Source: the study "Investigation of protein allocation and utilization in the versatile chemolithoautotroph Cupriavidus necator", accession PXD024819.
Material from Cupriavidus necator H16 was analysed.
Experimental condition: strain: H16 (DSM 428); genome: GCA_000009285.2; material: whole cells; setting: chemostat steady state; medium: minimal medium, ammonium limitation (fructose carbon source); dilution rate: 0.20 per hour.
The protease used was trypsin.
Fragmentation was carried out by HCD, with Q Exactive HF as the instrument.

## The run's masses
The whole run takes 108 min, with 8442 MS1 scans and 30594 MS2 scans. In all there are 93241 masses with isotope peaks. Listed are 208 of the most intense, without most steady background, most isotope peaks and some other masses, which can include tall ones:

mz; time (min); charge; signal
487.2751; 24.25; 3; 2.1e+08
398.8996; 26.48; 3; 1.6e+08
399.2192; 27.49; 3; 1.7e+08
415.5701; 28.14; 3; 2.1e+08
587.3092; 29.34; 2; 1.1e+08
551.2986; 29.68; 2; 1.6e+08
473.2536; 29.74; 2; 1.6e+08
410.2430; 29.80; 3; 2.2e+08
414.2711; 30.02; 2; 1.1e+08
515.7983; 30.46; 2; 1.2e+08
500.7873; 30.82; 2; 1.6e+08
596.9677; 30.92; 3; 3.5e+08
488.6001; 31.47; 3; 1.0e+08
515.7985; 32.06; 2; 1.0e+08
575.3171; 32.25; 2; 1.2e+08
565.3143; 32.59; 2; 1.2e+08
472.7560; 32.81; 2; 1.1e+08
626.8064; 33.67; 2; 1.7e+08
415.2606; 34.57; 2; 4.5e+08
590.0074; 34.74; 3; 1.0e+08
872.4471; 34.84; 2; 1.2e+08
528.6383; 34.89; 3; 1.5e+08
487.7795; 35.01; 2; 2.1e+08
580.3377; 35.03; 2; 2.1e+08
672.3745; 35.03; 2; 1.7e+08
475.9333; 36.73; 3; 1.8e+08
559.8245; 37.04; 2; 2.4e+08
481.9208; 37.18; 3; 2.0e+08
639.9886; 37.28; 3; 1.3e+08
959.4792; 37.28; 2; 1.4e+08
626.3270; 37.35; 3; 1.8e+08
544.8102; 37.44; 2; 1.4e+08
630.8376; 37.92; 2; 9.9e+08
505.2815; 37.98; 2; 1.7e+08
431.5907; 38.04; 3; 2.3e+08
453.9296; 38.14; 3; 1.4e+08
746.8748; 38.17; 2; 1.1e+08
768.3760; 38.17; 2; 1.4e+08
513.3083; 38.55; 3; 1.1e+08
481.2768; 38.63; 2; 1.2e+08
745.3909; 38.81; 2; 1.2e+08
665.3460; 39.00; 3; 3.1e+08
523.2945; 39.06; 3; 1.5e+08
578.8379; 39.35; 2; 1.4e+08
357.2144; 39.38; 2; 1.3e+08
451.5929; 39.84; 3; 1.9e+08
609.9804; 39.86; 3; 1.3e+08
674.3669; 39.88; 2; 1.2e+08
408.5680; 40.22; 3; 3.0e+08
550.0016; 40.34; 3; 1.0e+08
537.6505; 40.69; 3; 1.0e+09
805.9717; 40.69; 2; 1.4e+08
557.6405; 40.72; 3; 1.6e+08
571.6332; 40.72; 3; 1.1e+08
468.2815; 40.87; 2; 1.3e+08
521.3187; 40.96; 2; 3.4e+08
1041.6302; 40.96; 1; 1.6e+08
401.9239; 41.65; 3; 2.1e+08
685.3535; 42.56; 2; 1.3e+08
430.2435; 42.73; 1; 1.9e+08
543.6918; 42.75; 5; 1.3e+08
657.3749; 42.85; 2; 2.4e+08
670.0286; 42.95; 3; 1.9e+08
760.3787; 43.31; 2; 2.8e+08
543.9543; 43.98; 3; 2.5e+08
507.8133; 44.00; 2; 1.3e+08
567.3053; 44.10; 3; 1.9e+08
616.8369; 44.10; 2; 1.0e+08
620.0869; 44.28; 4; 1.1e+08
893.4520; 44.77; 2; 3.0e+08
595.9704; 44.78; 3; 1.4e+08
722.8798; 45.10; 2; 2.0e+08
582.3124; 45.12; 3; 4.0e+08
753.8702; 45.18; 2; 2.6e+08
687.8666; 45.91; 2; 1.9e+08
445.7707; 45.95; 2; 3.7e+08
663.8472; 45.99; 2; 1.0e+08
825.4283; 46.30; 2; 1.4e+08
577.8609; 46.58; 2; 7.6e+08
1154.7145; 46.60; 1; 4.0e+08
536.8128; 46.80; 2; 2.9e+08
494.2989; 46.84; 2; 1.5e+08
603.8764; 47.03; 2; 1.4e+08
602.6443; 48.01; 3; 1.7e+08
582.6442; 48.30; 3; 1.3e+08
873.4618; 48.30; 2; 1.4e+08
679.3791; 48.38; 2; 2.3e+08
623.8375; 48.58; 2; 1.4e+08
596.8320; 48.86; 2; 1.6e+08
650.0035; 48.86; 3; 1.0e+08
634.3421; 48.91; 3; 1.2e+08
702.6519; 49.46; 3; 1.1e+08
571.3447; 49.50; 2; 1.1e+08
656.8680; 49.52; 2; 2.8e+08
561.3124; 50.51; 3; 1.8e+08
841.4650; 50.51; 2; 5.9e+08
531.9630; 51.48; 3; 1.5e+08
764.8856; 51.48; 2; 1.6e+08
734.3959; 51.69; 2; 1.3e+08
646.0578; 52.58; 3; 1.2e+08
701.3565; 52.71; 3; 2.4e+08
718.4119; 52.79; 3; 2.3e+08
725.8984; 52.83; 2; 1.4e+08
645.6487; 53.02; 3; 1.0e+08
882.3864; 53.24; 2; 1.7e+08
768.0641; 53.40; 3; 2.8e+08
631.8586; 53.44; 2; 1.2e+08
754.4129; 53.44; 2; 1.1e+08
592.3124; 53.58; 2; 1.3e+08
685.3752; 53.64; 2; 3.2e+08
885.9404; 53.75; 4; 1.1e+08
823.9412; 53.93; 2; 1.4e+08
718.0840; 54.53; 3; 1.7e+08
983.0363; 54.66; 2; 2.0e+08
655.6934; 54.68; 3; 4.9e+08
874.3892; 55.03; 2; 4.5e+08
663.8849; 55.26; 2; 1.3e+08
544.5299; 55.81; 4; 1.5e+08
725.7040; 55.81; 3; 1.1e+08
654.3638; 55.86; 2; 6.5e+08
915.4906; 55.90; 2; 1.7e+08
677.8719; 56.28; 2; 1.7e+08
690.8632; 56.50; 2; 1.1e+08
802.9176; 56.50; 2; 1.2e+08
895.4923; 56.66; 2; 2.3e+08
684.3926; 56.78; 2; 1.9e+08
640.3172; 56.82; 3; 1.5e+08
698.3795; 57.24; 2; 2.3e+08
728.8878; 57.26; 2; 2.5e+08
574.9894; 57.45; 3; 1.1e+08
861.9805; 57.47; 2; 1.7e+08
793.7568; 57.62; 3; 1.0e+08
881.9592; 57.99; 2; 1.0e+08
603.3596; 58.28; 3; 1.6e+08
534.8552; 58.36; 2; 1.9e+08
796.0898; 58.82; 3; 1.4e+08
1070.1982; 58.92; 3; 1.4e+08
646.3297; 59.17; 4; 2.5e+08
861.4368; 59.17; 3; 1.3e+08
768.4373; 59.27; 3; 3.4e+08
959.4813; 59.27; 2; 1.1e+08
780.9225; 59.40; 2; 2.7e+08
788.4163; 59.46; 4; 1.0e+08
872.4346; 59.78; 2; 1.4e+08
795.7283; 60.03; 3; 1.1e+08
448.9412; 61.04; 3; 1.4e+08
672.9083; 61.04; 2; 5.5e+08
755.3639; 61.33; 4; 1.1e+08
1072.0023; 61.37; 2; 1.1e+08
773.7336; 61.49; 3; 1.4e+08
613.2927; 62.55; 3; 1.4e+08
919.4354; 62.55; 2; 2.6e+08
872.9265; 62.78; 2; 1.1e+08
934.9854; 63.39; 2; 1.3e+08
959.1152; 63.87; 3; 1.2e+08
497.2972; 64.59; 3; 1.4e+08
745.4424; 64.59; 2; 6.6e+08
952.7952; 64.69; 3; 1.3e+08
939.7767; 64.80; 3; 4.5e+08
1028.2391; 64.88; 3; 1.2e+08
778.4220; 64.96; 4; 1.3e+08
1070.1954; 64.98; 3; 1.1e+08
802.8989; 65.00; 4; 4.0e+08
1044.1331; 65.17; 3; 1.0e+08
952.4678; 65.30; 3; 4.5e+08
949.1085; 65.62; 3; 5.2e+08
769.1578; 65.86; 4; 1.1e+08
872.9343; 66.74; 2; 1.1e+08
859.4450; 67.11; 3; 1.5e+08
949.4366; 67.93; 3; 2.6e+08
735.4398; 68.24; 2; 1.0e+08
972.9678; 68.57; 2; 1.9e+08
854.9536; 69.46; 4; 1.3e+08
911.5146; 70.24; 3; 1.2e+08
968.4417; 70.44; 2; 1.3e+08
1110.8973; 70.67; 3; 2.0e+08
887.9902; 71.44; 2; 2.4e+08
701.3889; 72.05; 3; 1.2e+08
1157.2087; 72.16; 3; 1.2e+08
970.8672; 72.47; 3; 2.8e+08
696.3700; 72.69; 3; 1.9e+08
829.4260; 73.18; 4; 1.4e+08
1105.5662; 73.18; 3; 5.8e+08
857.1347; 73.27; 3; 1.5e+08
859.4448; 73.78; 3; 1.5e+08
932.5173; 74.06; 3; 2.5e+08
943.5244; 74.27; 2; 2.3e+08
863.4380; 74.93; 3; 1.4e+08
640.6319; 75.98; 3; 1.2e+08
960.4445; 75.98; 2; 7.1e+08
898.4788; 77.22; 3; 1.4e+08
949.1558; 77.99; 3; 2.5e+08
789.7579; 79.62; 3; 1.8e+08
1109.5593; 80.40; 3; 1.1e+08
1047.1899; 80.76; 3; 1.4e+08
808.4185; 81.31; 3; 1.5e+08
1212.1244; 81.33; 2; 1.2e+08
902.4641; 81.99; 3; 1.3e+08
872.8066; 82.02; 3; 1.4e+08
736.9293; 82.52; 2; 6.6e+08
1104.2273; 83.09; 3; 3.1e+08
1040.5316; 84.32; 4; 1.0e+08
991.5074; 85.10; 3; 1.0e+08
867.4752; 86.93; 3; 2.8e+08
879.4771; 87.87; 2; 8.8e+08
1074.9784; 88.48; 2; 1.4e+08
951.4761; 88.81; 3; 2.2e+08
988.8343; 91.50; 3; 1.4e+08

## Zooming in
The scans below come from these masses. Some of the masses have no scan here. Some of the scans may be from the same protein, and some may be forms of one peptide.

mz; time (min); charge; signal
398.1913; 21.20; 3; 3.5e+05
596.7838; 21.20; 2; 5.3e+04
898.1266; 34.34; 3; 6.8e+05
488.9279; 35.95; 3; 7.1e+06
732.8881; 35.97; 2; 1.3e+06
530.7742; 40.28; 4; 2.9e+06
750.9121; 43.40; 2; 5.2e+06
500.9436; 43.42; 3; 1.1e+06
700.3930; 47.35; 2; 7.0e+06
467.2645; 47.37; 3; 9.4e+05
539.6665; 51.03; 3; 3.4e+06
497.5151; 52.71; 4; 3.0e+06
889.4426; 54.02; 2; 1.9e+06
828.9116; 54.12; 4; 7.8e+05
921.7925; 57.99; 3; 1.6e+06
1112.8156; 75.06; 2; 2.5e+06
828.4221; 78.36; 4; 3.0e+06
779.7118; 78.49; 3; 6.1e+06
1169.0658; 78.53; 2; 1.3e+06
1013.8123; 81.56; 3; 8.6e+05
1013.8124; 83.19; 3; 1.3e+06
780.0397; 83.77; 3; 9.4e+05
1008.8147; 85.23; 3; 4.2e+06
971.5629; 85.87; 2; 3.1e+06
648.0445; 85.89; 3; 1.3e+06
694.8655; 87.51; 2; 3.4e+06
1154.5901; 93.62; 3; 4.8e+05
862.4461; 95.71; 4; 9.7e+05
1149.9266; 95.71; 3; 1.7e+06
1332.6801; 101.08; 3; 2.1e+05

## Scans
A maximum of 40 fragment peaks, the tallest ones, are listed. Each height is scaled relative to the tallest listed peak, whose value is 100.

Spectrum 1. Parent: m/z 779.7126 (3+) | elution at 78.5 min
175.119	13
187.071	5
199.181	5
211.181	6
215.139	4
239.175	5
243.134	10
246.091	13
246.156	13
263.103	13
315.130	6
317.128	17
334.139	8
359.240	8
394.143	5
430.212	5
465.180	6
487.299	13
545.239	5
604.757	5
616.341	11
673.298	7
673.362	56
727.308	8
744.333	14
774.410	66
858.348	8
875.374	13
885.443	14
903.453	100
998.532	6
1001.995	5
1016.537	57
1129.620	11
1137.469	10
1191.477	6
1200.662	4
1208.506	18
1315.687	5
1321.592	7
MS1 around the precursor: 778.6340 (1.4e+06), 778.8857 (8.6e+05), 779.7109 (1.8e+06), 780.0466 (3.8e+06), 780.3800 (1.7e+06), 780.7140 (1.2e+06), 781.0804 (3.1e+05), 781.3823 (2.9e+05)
Candidate sequences:
  MNALDQAMFDALIETGEQLAR 0.99
Source protein: Enoyl-CoA hydratase (H16_A3594, Q0K5R9)
Assignments:
mz,ion
175.119,y1
187.071,int. DA
215.139,int. IE-28
243.134,int. IE
246.091,b2
246.156,y2
263.103,int. FD
315.130,int. DQA
317.128,b3
334.139,int. FDA
359.240,y3
394.143,int. MFD
430.212,b4
465.180,int. AMFD
487.299,y4
545.239,b5
616.341,y5
673.298,b6
673.362,y6
727.308,b7-17
744.333,b7
774.410,y7
858.348,b8-17
875.374,b8
885.443,y8-18
903.453,y8
998.532,y9-18
1001.995,y18-18(2+)
1016.537,y9
1129.620,y10
1137.469,b10
1191.477,b11-17
1200.662,y11
1208.506,b11
1315.687,y12
1321.592,b12

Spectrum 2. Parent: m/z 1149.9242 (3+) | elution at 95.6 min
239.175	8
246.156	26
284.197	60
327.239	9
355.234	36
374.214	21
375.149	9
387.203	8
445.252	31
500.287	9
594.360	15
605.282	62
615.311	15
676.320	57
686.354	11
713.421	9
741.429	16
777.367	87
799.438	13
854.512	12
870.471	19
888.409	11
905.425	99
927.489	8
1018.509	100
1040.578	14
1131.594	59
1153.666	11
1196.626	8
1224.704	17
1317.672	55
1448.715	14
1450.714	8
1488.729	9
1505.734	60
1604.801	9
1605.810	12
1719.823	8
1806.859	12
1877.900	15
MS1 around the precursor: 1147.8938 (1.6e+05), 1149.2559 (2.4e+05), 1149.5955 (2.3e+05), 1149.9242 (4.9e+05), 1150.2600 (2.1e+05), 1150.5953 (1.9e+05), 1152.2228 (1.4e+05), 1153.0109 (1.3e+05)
Candidate sequences:
  GLLAPAAFIDALAGSSIASDVGMWLLQTAC[+57.0215]AQAR with an M+2 precursor 0.99
Source protein: Bifunctional diguanylate cyclase/phosphodiesterase (H16_B2043, Q0JZJ9)
Assignments:
mz,ion
246.156,y2
284.197,b3
327.239,a4
355.234,b4
374.214,y3
375.149,int. GMW
387.203,int. PAAF
445.252,y4
500.287,int. PAAFI
594.360,b7
605.282,y5
615.311,int. PAAFID
676.320,y6
741.429,b8
777.367,y7
854.512,b9
905.425,y8
1018.509,y9
1040.578,b11
1131.594,y10
1153.666,b12
1224.704,b13
1317.672,y11
1448.715,y12
1505.734,y13
1604.801,y14
1605.810,y14 M+1
1719.823,y15
1806.859,y16
1877.900,y17

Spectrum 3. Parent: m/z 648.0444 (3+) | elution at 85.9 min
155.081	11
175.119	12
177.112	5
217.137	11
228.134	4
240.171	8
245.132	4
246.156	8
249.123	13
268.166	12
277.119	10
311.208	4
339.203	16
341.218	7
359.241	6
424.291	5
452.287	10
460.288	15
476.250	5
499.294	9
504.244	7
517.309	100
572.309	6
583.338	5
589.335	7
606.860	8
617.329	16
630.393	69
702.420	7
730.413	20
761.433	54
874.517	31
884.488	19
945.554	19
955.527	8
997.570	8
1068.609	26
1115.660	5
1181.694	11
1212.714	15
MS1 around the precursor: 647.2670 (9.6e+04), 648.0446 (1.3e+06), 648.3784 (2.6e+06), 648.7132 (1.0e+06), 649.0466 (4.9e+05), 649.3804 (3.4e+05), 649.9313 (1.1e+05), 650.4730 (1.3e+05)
Candidate sequences:
  FEGGLILPGLALMLGTLAR 0.99
Source protein: Type III pantothenate kinase (coaX, Q0KFD3)
Assignments:
mz,ion
155.081,int. PG
175.119,y1
217.137,int. LM-28
228.134,int. GGL
245.132,int. LM
246.156,y2
249.123,a2
268.166,int. LPG
277.119,b2
339.203,int. PGLA
341.218,int. GGLI
359.241,y3
452.287,int. PGLAL
460.288,y4
476.250,a5
499.294,y5-18
504.244,b5
517.309,y5
589.335,a6
606.860,y12(2+)
617.329,b6
630.393,y6
702.420,a7
730.413,b7
761.433,y7
874.517,y8
884.488,b9
945.554,y9
997.570,b10
1068.609,b11
1115.660,y11
1181.694,b12
1212.714,y12

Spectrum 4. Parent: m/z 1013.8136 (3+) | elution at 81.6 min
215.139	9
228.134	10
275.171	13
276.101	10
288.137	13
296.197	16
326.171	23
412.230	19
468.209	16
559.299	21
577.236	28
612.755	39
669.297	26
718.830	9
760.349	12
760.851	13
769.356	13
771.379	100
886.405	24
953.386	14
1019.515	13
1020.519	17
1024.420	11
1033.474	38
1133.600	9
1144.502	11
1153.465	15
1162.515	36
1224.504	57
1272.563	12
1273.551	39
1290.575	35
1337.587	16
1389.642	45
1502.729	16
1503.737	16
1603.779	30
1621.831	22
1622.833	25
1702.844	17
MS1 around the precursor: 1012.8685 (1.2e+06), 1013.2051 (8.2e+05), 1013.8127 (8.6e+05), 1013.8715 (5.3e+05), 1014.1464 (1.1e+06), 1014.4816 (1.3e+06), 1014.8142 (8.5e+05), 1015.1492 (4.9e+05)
Candidate sequences:
  VMGAM[+15.9949]QDGFAEAIVTLVQEFDPDFHAGK 0.95
Source protein: UPF0250 protein H16_A0303 (H16_A0303, Q0KEW7)
Assignments:
mz,ion
215.139,int. TL
228.134,int. VQ
275.171,y3
276.101,int. M[+15.9949]Q
288.137,b3
412.230,y4
559.299,y5
771.379,y7
886.405,y8
953.386,b9
1024.420,b10
1033.474,y9
1144.502,y10-18
1153.465,b11
1162.515,y10
1224.504,b12
1272.563,y11-18
1273.551,y11-17
1290.575,y11
1337.587,b13
1389.642,y12
1502.729,y13
1503.737,y13 M+1
1603.779,y14
1702.844,y15

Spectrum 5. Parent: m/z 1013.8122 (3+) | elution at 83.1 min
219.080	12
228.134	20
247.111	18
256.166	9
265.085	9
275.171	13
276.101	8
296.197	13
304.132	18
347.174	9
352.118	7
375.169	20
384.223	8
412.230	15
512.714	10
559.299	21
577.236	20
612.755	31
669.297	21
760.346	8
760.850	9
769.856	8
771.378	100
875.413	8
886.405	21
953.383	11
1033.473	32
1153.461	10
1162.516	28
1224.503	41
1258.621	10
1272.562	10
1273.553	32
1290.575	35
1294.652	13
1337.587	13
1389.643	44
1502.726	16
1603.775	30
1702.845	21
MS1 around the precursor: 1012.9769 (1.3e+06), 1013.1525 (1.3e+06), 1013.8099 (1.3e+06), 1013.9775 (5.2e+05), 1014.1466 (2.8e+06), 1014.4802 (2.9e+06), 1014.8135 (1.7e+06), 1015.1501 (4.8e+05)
Same precursor as scan 4, but 2 min later. A modification may sit on another residue here, which would move the fragments between the two sites. Shared peaks include scan 4's y8, y9, y10, y11, y12, y13, y14 and y15.
Candidate sequences:
  VM[+15.9949]GAMQDGFAEAIVTLVQEFDPDFHAGK 0.99
Source protein: UPF0250 protein H16_A0303 (H16_A0303, Q0KEW7)
Assignments:
mz,ion
228.134,int. VQ
247.111,b2
275.171,y3
276.101,int. M[+15.9949]GA
304.132,b3
347.174,a4
375.169,b4
412.230,y4
559.299,y5
771.378,y7
886.405,y8
953.383,b9
1033.473,y9
1153.461,b11
1162.516,y10
1224.503,b12
1272.562,y11-18
1273.553,y11-17
1290.575,y11
1337.587,b13
1389.643,y12
1502.726,y13
1603.775,y14
1702.845,y15

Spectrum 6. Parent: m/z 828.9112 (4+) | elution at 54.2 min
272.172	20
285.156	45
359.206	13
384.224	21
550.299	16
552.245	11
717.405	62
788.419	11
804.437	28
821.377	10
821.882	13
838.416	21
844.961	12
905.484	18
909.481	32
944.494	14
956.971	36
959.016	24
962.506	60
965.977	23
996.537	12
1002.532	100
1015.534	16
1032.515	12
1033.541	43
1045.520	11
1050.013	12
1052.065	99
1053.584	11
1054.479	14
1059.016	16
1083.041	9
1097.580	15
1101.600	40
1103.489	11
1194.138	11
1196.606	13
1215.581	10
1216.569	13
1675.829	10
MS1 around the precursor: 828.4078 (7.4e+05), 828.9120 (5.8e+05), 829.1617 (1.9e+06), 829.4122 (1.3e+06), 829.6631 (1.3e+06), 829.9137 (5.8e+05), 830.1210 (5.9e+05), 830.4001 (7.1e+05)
Candidate sequences:
  VVDHVFWLTPGHASEPGTWYAGTSPQGLFR 0.90
Source protein: Glycosyl hydrolase (H16_B2250, Q0JYZ2)
Assignments:
mz,ion
359.206,y6(2+)
550.299,b5
717.405,y6
804.437,y7
838.416,b15(2+)
905.484,y8
944.494,y9-18
956.971,b18-18(2+)
962.506,y9
965.977,b18(2+)
996.537,b8
1015.534,y10-18
1033.541,y10
1050.013,b19-18(2+)
1059.016,b19(2+)
1097.580,b9
1196.606,y11
1675.829,b15

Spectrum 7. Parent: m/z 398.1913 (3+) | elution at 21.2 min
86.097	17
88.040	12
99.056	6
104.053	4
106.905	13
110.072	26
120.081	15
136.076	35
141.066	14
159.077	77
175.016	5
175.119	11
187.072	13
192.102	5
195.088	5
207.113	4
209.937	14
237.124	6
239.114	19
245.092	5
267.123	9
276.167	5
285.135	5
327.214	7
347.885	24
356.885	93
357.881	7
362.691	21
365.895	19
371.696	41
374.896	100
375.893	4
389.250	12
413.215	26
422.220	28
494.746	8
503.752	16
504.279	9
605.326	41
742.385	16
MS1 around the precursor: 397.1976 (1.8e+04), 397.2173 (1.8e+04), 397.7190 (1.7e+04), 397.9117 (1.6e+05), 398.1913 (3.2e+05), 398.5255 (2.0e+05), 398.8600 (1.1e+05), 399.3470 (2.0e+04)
Candidate sequences:
  DAYTHTDLTR 0.99
Source protein: Ribulose bisphosphate carboxylase large chain, plasmid (cbbL2, P42721)
Assignments:
mz,ion
86.097,imm. L/I
88.040,a1
110.072,imm. H
136.076,imm. Y
159.077,a2
175.119,y1
187.072,b2
239.114,int. TH
276.167,y2
362.691,y6-18(2+)
371.696,y6(2+)
389.250,y3
413.215,y7-18(2+)
422.220,y7(2+)
494.746,y8-18(2+)
503.752,y8(2+)
504.279,y4
605.326,y5
742.385,y6

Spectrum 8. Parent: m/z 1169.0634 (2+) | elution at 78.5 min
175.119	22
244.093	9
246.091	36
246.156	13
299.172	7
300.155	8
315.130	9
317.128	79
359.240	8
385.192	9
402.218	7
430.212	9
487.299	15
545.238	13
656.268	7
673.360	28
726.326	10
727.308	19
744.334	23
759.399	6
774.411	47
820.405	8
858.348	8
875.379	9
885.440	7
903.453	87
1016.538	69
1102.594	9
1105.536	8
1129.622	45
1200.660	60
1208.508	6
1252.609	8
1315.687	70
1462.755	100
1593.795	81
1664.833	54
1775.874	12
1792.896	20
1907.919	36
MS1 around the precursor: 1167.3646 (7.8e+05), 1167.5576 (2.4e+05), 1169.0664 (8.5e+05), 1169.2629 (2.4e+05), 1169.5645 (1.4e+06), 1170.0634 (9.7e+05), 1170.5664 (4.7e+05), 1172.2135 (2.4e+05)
Same neutral mass as scan 1, in a different charge state and at about the same time. Recurring here: that scan's y4, y6, y7, y8, y9, y10, y11 and y12.
Candidate sequences:
  MNALDQAMFDALIETGEQLAR 0.99
Source protein: Enoyl-CoA hydratase (H16_A3594, Q0K5R9)
Assignments:
mz,ion
175.119,y1
244.093,int. DQ
246.091,b2
246.156,y2
299.172,int. NAL
300.155,int. ALD
315.130,int. DQA
317.128,b3
359.240,y3
402.218,a4
430.212,b4
487.299,y4
545.238,b5
656.268,b6-17
673.360,y6
726.326,b7-18
727.308,b7-17
744.334,b7
774.411,y7
858.348,b8-17
875.379,b8
885.440,y8-18
903.453,y8
1016.538,y9
1129.622,y10
1200.660,y11
1208.508,b11
1315.687,y12
1462.755,y13
1593.795,y14
1664.833,y15
1775.874,y16-17
1792.896,y16
1907.919,y17

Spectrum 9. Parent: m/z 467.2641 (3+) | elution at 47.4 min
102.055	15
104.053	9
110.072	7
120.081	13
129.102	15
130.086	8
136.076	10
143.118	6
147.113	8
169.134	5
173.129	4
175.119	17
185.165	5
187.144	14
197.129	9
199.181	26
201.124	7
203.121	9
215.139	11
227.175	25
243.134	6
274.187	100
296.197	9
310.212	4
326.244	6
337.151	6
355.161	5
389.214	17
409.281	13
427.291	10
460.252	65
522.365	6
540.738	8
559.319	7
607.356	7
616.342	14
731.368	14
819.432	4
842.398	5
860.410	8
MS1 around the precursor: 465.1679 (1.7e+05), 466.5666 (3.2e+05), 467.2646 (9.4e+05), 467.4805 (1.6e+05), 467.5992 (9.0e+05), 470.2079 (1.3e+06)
Candidate sequences:
  ILVTIEDGVADVR 0.99
Source protein: Enoyl-CoA hydratase (H16_A3594, Q0K5R9)
Assignments:
mz,ion
102.055,imm. E
173.129,int. VT-28
175.119,y1
187.144,int. TI-28
197.129,int. TI-18
199.181,a2
201.124,int. VT
215.139,int. TI
227.175,b2
243.134,int. IE
274.187,y2
326.244,b3
389.214,y3
409.281,b4-18
427.291,b4
460.252,y4
522.365,b5-18
559.319,y5
616.342,y6
731.368,y7
842.398,y8-18
860.410,y8

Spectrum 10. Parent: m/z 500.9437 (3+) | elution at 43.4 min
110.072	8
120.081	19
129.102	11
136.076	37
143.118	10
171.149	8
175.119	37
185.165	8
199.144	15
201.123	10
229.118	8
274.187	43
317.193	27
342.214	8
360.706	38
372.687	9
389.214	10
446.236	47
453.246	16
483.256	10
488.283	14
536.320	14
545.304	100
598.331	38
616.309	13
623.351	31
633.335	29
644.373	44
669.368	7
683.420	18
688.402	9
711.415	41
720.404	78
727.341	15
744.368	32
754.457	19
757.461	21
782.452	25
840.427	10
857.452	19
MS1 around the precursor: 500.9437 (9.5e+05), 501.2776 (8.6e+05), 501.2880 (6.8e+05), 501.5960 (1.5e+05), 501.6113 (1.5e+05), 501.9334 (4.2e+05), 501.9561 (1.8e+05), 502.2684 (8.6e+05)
Candidate sequences:
  LPAGNYQLVVEAAR 0.99
Source protein: DUF2271 domain-containing protein (H16_B2503, Q0JY89)
Assignments:
mz,ion
136.076,imm. Y
171.149,int. VV-28
175.119,y1
199.144,int. VV
201.123,int. VE-28
229.118,int. VE
317.193,y3
446.236,y4
453.246,b5
545.304,y5
616.309,b6
644.373,y6
727.341,b7-17
744.368,b7
757.461,y7
840.427,b8-17
857.452,b8
Probably mixed in: AREALGLAPSTLFR/3 at m/z 501.29, with y4 536.320, b6 598.331, y5 623.351, b7 711.415, y6 720.404, b8 782.452

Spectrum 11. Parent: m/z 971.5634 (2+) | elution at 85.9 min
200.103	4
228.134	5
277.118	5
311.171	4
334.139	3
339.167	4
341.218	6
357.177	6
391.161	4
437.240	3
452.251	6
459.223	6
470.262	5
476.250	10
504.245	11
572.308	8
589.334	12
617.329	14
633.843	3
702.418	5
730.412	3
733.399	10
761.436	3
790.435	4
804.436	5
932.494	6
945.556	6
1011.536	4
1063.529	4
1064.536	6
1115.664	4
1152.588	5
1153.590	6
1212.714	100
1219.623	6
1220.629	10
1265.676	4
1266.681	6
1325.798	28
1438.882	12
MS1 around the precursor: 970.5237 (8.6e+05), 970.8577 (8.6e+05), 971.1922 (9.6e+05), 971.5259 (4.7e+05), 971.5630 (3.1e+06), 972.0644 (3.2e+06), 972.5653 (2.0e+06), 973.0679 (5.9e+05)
The same neutral mass as scan 3, in a different charge state and at about the same time. Recurring here: that scan's b2, b5, b6, b7, y7, y9, y11 and y12.
Candidate sequences:
  FEGGLILPGLALMLGTLAR 0.99
Source protein: Type III pantothenate kinase (coaX, Q0KFD3)
Assignments:
mz,ion
228.134,int. GGL
277.118,b2
334.139,b3
341.218,int. GGLI
357.177,int. EGGL
391.161,b4
476.250,a5
504.245,b5
589.334,a6
617.329,b6
702.418,a7
730.412,b7
761.436,y7
945.556,y9
1115.664,y11
1212.714,y12
1325.798,y13
1438.882,y14

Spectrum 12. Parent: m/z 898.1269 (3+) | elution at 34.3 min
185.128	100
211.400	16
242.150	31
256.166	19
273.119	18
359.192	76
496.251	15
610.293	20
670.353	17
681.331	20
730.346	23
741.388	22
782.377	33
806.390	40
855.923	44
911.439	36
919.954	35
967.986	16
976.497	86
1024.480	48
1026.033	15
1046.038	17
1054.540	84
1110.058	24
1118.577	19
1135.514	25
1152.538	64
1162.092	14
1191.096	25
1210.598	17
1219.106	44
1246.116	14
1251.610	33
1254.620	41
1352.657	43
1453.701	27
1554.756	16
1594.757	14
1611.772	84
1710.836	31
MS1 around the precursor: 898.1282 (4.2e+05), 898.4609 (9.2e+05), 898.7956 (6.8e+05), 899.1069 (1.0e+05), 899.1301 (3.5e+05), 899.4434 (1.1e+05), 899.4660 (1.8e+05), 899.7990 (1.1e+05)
Candidate sequences:
  ALAGGSQGVLQVGTTTVQNQTANHPDK 0.99
Source protein: PTS sugar transporter subunit IIA (fruA, Q0KEU6)
Assignments:
mz,ion
185.128,b2
242.150,int. LQ
256.166,b3
273.119,int. GSQ
359.192,y3
496.251,y4
610.293,y5
681.331,y6
741.388,b9
782.377,y7
806.390,y15(2+)
855.923,y16(2+)
911.439,y17-17(2+)
919.954,y17(2+)
967.986,y18-17(2+)
976.497,y18(2+)
1024.480,y9
1026.033,y19(2+)
1054.540,y20(2+)
1110.058,y21-17(2+)
1118.577,y21(2+)
1135.514,y10-17
1152.538,y10
1162.092,y22(2+)
1210.598,y24-17(2+)
1219.106,y24(2+)
1246.116,y25-17(2+)
1251.610,y11
1254.620,y25(2+)
1352.657,y12
1453.701,y13
1554.756,y14
1594.757,y15-17
1611.772,y15
1710.836,y16

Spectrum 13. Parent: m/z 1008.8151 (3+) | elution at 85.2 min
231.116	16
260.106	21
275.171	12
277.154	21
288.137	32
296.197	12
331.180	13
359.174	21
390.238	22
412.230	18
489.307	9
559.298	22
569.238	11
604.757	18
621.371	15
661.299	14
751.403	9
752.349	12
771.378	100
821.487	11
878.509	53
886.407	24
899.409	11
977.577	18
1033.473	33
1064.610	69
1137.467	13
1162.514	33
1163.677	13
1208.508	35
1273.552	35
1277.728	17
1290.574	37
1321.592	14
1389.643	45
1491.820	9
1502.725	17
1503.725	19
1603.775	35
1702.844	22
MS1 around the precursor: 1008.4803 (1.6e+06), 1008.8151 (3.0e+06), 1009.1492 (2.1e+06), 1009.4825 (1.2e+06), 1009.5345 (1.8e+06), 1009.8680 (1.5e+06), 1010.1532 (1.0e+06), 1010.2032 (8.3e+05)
Candidate sequences:
  VMGAMQDGFAEAIVTLVQEFDPDFHAGK with an M+1 precursor 0.99
Source protein: UPF0250 protein H16_A0303 (H16_A0303, Q0KEW7)
Assignments:
mz,ion
231.116,b2
260.106,int. MQ
275.171,y3
288.137,b3
331.180,a4
359.174,b4
412.230,y4
559.298,y5
771.378,y7
886.407,y8
1033.473,y9
1137.467,b11
1162.514,y10
1208.508,b12
1273.552,y11-17
1290.574,y11
1321.592,b13
1389.643,y12
1502.725,y13
1503.725,y13 M+1
1603.775,y14
1702.844,y15

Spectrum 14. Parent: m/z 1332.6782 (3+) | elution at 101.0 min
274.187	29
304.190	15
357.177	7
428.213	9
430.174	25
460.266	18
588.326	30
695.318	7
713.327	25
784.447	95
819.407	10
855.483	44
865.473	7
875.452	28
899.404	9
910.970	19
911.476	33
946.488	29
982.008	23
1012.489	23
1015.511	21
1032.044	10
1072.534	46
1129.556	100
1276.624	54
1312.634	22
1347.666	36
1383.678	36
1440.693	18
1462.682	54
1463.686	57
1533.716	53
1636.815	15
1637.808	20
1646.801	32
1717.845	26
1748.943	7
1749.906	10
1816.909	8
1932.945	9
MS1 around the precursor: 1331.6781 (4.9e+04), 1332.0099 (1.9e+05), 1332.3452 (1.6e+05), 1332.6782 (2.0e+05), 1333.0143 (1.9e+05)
Candidate sequences:
  GSGPMPSVWISNVAGPVIAAAVDVALADAFGGC[+57.0215]APVQWVR with an M+3 precursor 0.99
Source protein: Type III pantothenate kinase (coaX, Q0KFD3)
Assignments:
mz,ion
274.187,y2
357.177,int. AAVD
430.174,b5
460.266,y3
588.326,y4
695.318,b8-18
713.327,b8
784.447,y6
855.483,y7
899.404,b9
1012.489,b10
1015.511,y8
1072.534,y9
1129.556,y10
1276.624,y11
1312.634,b13
1347.666,y12
1383.678,b14
1440.693,b15
1462.682,y13
1463.686,y13 M+1
1533.716,y14
1636.815,b17
1637.808,b17 M+1
1646.801,y15
1717.845,y16
1749.906,b18
1816.909,y17

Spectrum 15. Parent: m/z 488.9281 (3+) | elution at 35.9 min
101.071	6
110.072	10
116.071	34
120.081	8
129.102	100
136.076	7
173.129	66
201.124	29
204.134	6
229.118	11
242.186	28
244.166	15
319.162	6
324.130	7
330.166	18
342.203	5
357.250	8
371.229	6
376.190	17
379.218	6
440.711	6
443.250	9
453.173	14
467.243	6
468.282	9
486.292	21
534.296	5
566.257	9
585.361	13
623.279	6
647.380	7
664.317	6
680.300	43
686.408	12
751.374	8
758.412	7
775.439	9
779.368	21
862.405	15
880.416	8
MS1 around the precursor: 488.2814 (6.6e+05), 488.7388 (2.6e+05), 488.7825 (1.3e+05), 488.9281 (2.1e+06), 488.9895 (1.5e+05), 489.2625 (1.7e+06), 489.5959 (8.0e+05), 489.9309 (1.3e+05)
Candidate sequences:
  GEHELGGVTVELKP 0.99
Source protein: DUF2271 domain-containing protein (H16_B2503, Q0JY89)
Assignments:
mz,ion
110.072,imm. H
116.071,y1
173.129,int. VT-28
201.124,int. VT
229.118,int. VE
242.186,int. LK
244.166,y2
324.130,b3
330.166,int. TVE
342.203,int. VEL
357.250,y3
371.229,int. ELK
440.711,b9(2+)
443.250,int. TVEL
453.173,b4
468.282,y4-18
486.292,y4
566.257,b5
585.361,y5
623.279,b6
680.300,b7
686.408,y6
751.374,a8
779.368,b8
862.405,b9-18
880.416,b9

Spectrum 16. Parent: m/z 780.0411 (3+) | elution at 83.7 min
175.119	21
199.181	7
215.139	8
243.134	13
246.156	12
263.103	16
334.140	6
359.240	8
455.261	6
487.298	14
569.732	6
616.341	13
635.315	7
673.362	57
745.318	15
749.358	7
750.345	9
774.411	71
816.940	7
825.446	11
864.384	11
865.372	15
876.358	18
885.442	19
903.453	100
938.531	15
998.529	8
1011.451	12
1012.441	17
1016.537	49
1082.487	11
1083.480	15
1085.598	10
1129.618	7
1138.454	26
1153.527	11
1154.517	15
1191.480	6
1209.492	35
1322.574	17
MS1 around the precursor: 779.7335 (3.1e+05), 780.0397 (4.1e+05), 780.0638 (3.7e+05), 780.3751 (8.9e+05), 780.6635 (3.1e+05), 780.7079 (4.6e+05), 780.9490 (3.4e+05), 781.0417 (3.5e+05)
Against scan 1, this peptide measures about 0.99 Da heavier. The peaks in common include scan 1's y3, y4, y5, y6, y7, y8, y9 and y10. Moved by the same mass: that scan's b7 to 745.318, b8 to 876.358, b10 to 1138.454, b11 to 1209.492, b12 to 1322.574.
Candidate sequences:
  MN[+0.9840]ALDQAMFDALIETGEQLAR 0.85
Source protein: Enoyl-CoA hydratase (H16_A3594, Q0K5R9)
Assignments:
mz,ion
175.119,y1
215.139,int. IE-28
243.134,int. IE
246.156,y2
263.103,int. FD
334.140,int. FDA
359.240,y3
487.298,y4
616.341,y5
673.362,y6
745.318,b7
774.411,y7
876.358,b8
885.442,y8-18
903.453,y8
998.529,y9-18
1016.537,y9
1129.618,y10
1138.454,b10
1191.480,b11-18
1209.492,b11
1322.574,b12

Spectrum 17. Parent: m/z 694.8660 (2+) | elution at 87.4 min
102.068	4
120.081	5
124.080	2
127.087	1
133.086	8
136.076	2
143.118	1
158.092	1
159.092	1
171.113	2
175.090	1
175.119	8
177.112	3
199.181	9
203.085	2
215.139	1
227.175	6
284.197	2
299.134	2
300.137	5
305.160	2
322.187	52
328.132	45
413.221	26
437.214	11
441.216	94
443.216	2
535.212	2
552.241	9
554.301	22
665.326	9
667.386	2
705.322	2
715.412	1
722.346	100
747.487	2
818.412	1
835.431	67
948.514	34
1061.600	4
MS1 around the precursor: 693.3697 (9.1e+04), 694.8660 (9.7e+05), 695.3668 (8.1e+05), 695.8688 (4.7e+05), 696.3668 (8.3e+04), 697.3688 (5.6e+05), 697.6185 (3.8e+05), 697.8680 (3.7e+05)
Candidate sequences:
  C[+39.9949]ALLLIGIDDFR 0.70
Source protein: Bifunctional diguanylate cyclase/phosphodiesterase (H16_B2043, Q0JZJ9), if the peptide is right
Assignments:
mz,ion
120.081,imm. F
143.118,int. IG-28
158.092,y1-17
171.113,int. IG
175.119,y1
199.181,int. LL-28
227.175,int. LL
284.197,int. LIG
300.137,a3
305.160,y2-17
322.187,y2
328.132,b3
413.221,a4
437.214,y3
441.216,b4
535.212,y4-17
552.241,y4
554.301,b5
665.326,y5
667.386,b6
705.322,y6-17
722.346,y6
835.431,y7
948.514,y8
1061.600,y9

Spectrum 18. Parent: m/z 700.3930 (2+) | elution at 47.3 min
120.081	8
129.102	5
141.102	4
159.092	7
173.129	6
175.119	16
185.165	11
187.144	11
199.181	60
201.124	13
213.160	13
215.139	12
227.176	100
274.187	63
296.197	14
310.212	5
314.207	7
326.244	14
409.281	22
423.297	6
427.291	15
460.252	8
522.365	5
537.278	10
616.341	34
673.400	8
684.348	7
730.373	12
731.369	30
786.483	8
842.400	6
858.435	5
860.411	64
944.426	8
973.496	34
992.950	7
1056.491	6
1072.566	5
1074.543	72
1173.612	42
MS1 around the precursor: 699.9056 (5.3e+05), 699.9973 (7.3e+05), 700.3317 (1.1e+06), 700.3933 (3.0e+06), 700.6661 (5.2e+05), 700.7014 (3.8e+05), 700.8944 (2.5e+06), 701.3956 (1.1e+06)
Same neutral mass as scan 9, at another charge and at about the same time. Recurring here: that scan's b3, b4, y1, y2, y4, y6, y7 and y8.
Candidate sequences:
  ILVTIEDGVADVR 0.99
Source protein: Enoyl-CoA hydratase (H16_A3594, Q0K5R9)
Assignments:
mz,ion
173.129,int. VT-28
175.119,y1
185.165,int. LV-28
187.144,int. TI-28
199.181,a2
201.124,int. VT
213.160,int. LV
215.139,int. TI
227.176,b2
274.187,y2
296.197,int. LVT-18
314.207,int. LVT
326.244,b3
409.281,b4-18
427.291,b4
460.252,y4
522.365,b5-18
616.341,y6
731.369,y7
842.400,y8-18
860.411,y8
973.496,y9
1074.543,y10
1173.612,y11

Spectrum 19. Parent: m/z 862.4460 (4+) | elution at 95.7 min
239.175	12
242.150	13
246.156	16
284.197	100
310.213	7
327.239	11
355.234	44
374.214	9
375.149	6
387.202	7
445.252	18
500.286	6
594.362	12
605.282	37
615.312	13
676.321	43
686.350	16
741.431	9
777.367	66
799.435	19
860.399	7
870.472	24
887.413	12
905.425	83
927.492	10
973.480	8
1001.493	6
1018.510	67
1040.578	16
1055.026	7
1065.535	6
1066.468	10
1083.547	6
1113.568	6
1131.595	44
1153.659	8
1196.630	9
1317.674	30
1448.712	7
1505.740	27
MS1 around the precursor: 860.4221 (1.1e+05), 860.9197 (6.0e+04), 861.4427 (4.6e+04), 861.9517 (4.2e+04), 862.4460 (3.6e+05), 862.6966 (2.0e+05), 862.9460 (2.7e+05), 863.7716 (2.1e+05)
Candidate sequences:
  GLLAPAAFIDALAGSSIASDVGMWLLQTAC[+57.0215]AQAR with an M+1 precursor 0.99
Source protein: Bifunctional diguanylate cyclase/phosphodiesterase (H16_B2043, Q0JZJ9)
Assignments:
mz,ion
242.150,int. LQ
246.156,y2
284.197,b3
327.239,a4
355.234,b4
374.214,y3
375.149,int. GMW
387.202,int. PAAF
445.252,y4
500.286,int. PAAFI
594.362,b7
605.282,y5
615.312,int. PAAFID
676.321,y6
741.431,b8
777.367,y7
887.413,y8-18
905.425,y8
1018.510,y9
1040.578,b11
1131.595,y10
1153.659,b12
1317.674,y11
1448.712,y12
1505.740,y13

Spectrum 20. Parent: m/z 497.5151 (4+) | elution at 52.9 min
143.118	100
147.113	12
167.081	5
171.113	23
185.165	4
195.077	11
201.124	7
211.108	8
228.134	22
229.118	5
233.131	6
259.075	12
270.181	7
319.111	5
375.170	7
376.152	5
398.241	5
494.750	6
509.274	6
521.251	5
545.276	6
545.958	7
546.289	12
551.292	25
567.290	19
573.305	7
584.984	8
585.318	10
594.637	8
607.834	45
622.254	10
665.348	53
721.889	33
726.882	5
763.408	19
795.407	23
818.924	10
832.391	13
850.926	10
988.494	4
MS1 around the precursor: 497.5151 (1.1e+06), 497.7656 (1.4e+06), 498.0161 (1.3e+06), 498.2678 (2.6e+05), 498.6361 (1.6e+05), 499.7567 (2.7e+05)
Candidate sequences: no reliable match

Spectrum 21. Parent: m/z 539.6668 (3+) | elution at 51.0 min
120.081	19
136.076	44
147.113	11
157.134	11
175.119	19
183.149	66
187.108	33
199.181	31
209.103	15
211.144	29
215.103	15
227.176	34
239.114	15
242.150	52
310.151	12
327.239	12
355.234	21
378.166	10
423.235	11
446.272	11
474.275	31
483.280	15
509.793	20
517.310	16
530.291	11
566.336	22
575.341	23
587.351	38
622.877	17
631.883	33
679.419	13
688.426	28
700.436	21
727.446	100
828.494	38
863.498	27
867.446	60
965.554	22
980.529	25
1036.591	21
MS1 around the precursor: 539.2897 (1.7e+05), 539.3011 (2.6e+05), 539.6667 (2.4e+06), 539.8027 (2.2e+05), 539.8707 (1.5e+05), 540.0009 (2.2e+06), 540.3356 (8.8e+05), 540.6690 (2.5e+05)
Candidate sequences:
  AGILIIAHTPLASALR 0.99
Source protein: PTS sugar transporter subunit IIA (fruA, Q0KEU6)
Assignments:
mz,ion
175.119,y1
183.149,int. PL-28
199.181,int. IL-28
209.103,int. AH
211.144,int. PL
227.176,int. IL
239.114,int. HT
242.150,b3
310.151,int. AHT
327.239,a4
355.234,b4
423.235,int. IAHT
446.272,y4
474.275,y9-18(2+)
483.280,y9(2+)
509.793,y10-18(2+)
517.310,y5
566.336,y11-18(2+)
575.341,y11(2+)
622.877,y12-18(2+)
631.883,y12(2+)
679.419,y13-18(2+)
688.426,y13(2+)
727.446,y7
828.494,y8
965.554,y9
1036.591,y10

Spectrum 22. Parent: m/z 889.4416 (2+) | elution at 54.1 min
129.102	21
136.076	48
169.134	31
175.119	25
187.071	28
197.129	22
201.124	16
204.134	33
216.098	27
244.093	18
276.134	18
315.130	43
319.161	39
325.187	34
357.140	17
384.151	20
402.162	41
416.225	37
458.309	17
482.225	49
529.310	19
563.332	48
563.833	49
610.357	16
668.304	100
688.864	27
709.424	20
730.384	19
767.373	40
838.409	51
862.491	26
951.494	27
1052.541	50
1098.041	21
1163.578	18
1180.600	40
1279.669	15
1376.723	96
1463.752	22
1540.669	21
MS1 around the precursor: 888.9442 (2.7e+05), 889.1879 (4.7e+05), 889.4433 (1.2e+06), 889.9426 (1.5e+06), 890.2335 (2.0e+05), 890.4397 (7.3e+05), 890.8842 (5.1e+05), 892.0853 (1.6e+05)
Candidate sequences:
  ADQSPVQTLAVWYDGK 0.99
Source protein: DUF2271 domain-containing protein (H16_B2503, Q0JY89)
Assignments:
mz,ion
129.102,y1-18
136.076,imm. Y
169.134,int. PV-28
187.071,b2
197.129,int. PV
204.134,y2
216.098,int. QS
244.093,int. DQ
315.130,b3
319.161,y3
325.187,int. PVQ
384.151,b4-18
402.162,b4
482.225,y4
610.357,int. PVQTLA
668.304,y5
688.864,y12(2+)
767.373,y6
838.409,y7
951.494,y8
1052.541,y9
1163.578,y10-17
1180.600,y10
1279.669,y11
1376.723,y12
1463.752,y13

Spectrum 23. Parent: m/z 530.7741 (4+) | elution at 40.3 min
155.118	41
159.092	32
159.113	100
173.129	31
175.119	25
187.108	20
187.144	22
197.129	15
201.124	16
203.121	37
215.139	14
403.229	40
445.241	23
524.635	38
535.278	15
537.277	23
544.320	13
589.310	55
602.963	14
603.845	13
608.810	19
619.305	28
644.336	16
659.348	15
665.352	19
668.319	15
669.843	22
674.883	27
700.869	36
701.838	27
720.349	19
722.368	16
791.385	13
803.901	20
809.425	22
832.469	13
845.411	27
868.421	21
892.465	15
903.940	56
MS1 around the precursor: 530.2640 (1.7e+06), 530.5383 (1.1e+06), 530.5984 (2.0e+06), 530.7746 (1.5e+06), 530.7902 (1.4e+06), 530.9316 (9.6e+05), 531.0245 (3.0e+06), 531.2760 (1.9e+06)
Candidate sequences:
  LTVAEYHRPYVAMWVER 0.99
Source protein: DUF2271 domain-containing protein (H16_B2503, Q0JY89)
Assignments:
mz,ion
159.092,imm. W
173.129,int. TV-28
175.119,y1
187.144,a2
197.129,b2-18
201.124,int. TV
215.139,b2
403.229,y3
589.310,y4
602.963,y14(3+)
665.352,b11(2+)
700.869,b12(2+)
720.349,y5
722.368,y11(2+)
791.385,y6
803.901,y12(2+)
868.421,y13(2+)
903.940,y14(2+)

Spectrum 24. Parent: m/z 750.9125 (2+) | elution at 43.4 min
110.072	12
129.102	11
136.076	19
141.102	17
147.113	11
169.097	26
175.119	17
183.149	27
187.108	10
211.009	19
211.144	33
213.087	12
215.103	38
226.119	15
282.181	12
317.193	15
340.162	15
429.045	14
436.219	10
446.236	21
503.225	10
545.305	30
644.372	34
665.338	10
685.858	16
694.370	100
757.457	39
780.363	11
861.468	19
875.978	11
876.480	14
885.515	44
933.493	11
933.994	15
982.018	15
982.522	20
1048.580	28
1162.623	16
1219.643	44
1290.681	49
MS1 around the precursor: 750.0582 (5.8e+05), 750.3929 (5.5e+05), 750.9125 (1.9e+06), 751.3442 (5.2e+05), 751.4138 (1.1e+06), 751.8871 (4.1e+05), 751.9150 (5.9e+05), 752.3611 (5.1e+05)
The same neutral mass as scan 10, in a different charge state and at about the same time. Shared peaks include scan 10's y1, y3, y4, y5, y6 and y7.
Candidate sequences:
  LPAGNYQLVVEAAR 0.99
Source protein: DUF2271 domain-containing protein (H16_B2503, Q0JY89)
Assignments:
mz,ion
136.076,imm. Y
141.102,int. PA-28
169.097,int. PA
175.119,y1
183.149,a2
211.144,b2
226.119,int. PAG
282.181,b3
317.193,y3
340.162,int. PAGN
436.219,b5-17
446.236,y4
503.225,int. PAGNY
545.305,y5
644.372,y6
685.858,y13-17(2+)
694.370,y13(2+)
757.457,y7
885.515,y8
1048.580,y9
1162.623,y10
1219.643,y11
1290.681,y12

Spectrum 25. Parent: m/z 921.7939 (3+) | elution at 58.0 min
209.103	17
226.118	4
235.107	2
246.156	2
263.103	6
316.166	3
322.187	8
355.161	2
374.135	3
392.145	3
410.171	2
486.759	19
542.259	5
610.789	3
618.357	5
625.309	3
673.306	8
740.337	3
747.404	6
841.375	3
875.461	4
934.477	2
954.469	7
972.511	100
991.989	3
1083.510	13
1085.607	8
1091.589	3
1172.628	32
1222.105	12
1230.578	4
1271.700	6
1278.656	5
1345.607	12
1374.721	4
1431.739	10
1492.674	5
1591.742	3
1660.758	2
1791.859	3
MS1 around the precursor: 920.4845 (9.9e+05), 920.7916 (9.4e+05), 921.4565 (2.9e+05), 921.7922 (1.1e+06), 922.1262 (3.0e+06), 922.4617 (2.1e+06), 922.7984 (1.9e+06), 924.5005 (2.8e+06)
Candidate sequences:
  GPVHYADTLEFDFVSLPQETSLAAR 0.99
Source protein: LysR family transcriptional regulator (H16_A2387, Q0K939)
Assignments:
mz,ion
226.118,int. PQ
235.107,int. YA
246.156,y2
263.103,int. FD
355.161,int. PQE
374.135,int. EFD-18
392.145,int. EFD
410.171,int. FDF
486.759,y9(2+)
542.259,b10(2+)
618.357,y6
625.309,b6
673.306,b12(2+)
740.337,b7
747.404,y7
875.461,y8
954.469,b9
972.511,y9
1083.510,b10
1172.628,y11
1230.578,b11
1271.700,y12
1345.607,b12
1492.674,b13
1591.742,b14
1660.758,b15-18
1791.859,b16

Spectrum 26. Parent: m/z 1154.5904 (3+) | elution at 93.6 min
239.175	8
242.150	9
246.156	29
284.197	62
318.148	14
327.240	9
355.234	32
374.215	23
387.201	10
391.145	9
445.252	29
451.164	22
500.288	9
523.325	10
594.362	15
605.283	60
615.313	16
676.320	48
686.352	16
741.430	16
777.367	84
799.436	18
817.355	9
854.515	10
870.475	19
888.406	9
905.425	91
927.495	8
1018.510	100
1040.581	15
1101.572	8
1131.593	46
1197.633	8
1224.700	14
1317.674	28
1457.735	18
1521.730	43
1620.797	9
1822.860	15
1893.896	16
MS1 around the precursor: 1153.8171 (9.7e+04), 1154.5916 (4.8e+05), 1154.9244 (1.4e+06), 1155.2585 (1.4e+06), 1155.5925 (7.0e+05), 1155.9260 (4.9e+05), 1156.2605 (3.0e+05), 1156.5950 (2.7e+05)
Candidate sequences:
  GLLAPAAFIDALAGSSIASDVGM[+15.9949]WLLQTAC[+57.0215]AQAR 0.99
Source protein: Bifunctional diguanylate cyclase/phosphodiesterase (H16_B2043, Q0JZJ9)
Assignments:
mz,ion
242.150,int. LQ
246.156,y2
284.197,b3
327.240,a4
355.234,b4
374.215,y3
387.201,int. PAAF
391.145,int. GM[+15.9949]W
445.252,y4
500.288,int. PAAFI
523.325,b6
594.362,b7
605.283,y5
615.313,int. PAAFID
676.320,y6
741.430,b8
777.367,y7
854.515,b9
888.406,y8-17
905.425,y8
1018.510,y9
1040.581,b11
1131.593,y10
1224.700,b13
1317.674,y11
1457.735,y13-64
1521.730,y13
1620.797,y14
1822.860,y16
1893.896,y17

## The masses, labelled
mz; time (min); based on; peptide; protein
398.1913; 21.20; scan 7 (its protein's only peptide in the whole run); DAYTHTDLTR; cbbL2 (rests on one peptide)
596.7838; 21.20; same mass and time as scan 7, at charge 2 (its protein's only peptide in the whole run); DAYTHTDLTR; cbbL2 (rests on one peptide)
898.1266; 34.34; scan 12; ALAGGSQGVLQVGTTTVQNQTANHPDK; fruA
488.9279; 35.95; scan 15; GEHELGGVTVELKP; DUF2271 domain-containing protein (Q0JY89)
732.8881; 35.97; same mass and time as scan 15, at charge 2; GEHELGGVTVELKP; DUF2271 domain-containing protein (Q0JY89)
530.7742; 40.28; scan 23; LTVAEYHRPYVAMWVER; DUF2271 domain-containing protein (Q0JY89)
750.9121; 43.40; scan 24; LPAGNYQLVVEAAR; DUF2271 domain-containing protein (Q0JY89)
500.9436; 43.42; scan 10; LPAGNYQLVVEAAR; DUF2271 domain-containing protein (Q0JY89)
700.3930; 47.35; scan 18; ILVTIEDGVADVR; Enoyl-CoA hydratase (Q0K5R9)
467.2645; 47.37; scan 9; ILVTIEDGVADVR; Enoyl-CoA hydratase (Q0K5R9)
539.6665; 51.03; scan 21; AGILIIAHTPLASALR; fruA
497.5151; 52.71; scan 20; not assigned; -
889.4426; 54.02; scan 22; ADQSPVQTLAVWYDGK; DUF2271 domain-containing protein (Q0JY89)
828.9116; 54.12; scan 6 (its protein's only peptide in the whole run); VVDHVFWLTPGHASEPGTWYAGTSPQGLFR; Glycosyl hydrolase (Q0JYZ2) (rests on one peptide)
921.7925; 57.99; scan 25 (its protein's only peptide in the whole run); GPVHYADTLEFDFVSLPQETSLAAR; LysR family transcriptional regulator (Q0K939) (rests on one peptide)
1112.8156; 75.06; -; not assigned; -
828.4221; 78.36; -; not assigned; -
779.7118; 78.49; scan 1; MNALDQAMFDALIETGEQLAR; Enoyl-CoA hydratase (Q0K5R9)
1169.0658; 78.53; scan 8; MNALDQAMFDALIETGEQLAR; Enoyl-CoA hydratase (Q0K5R9)
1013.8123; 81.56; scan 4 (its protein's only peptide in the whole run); VMGAM[+15.9949]QDGFAEAIVTLVQEFDPDFHAGK; UPF0250 protein H16_A0303 (Q0KEW7) (rests on one peptide)
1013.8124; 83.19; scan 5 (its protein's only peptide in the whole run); VM[+15.9949]GAMQDGFAEAIVTLVQEFDPDFHAGK; UPF0250 protein H16_A0303 (Q0KEW7) (rests on one peptide)
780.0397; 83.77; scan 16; MN[+0.9840]ALDQAMFDALIETGEQLAR; Enoyl-CoA hydratase (Q0K5R9)
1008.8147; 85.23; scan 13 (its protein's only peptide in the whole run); VMGAMQDGFAEAIVTLVQEFDPDFHAGK with an M+1 precursor; UPF0250 protein H16_A0303 (Q0KEW7) (rests on one peptide)
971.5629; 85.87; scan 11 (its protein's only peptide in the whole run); FEGGLILPGLALMLGTLAR; coaX (rests on one peptide)
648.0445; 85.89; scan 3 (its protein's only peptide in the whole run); FEGGLILPGLALMLGTLAR; coaX (rests on one peptide)
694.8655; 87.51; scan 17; C[+39.9949]ALLLIGIDDFR (uncertain); Bifunctional diguanylate cyclase/phosphodiesterase (Q0JZJ9), if the peptide is right
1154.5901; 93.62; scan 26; GLLAPAAFIDALAGSSIASDVGM[+15.9949]WLLQTAC[+57.0215]AQAR; Bifunctional diguanylate cyclase/phosphodiesterase (Q0JZJ9)
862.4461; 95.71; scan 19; GLLAPAAFIDALAGSSIASDVGMWLLQTAC[+57.0215]AQAR with an M+1 precursor; Bifunctional diguanylate cyclase/phosphodiesterase (Q0JZJ9)
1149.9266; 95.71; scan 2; GLLAPAAFIDALAGSSIASDVGMWLLQTAC[+57.0215]AQAR with an M+2 precursor; Bifunctional diguanylate cyclase/phosphodiesterase (Q0JZJ9)
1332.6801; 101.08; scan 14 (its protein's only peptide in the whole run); GSGPMPSVWISNVAGPVIAAAVDVALADAFGGC[+57.0215]APVQWVR with an M+3 precursor; coaX (rests on one peptide)

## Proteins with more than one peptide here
- Scans 1, 8, 9, 16 and 18: 2 peptides of Enoyl-CoA hydratase (H16_A3594, Q0K5R9). These scans cover residues 9-21 and 28-48 of its 278 residues.
- Scans 3, 11 and 14: 2 peptides of Type III pantothenate kinase (coaX, Q0KFD3). These scans cover residues 62-101 and 163-181 of its 280 residues.
- Scans 10, 15, 22, 23 and 24: 4 peptides of DUF2271 domain-containing protein (H16_B2503, Q0JY89). These scans cover residues 35-67, 122-135 and 161-174 of its 174 residues.
- Scans 12 and 21: 2 peptides of PTS sugar transporter subunit IIA (fruA, Q0KEU6). These scans cover residues 2-17 and 115-141 of its 151 residues.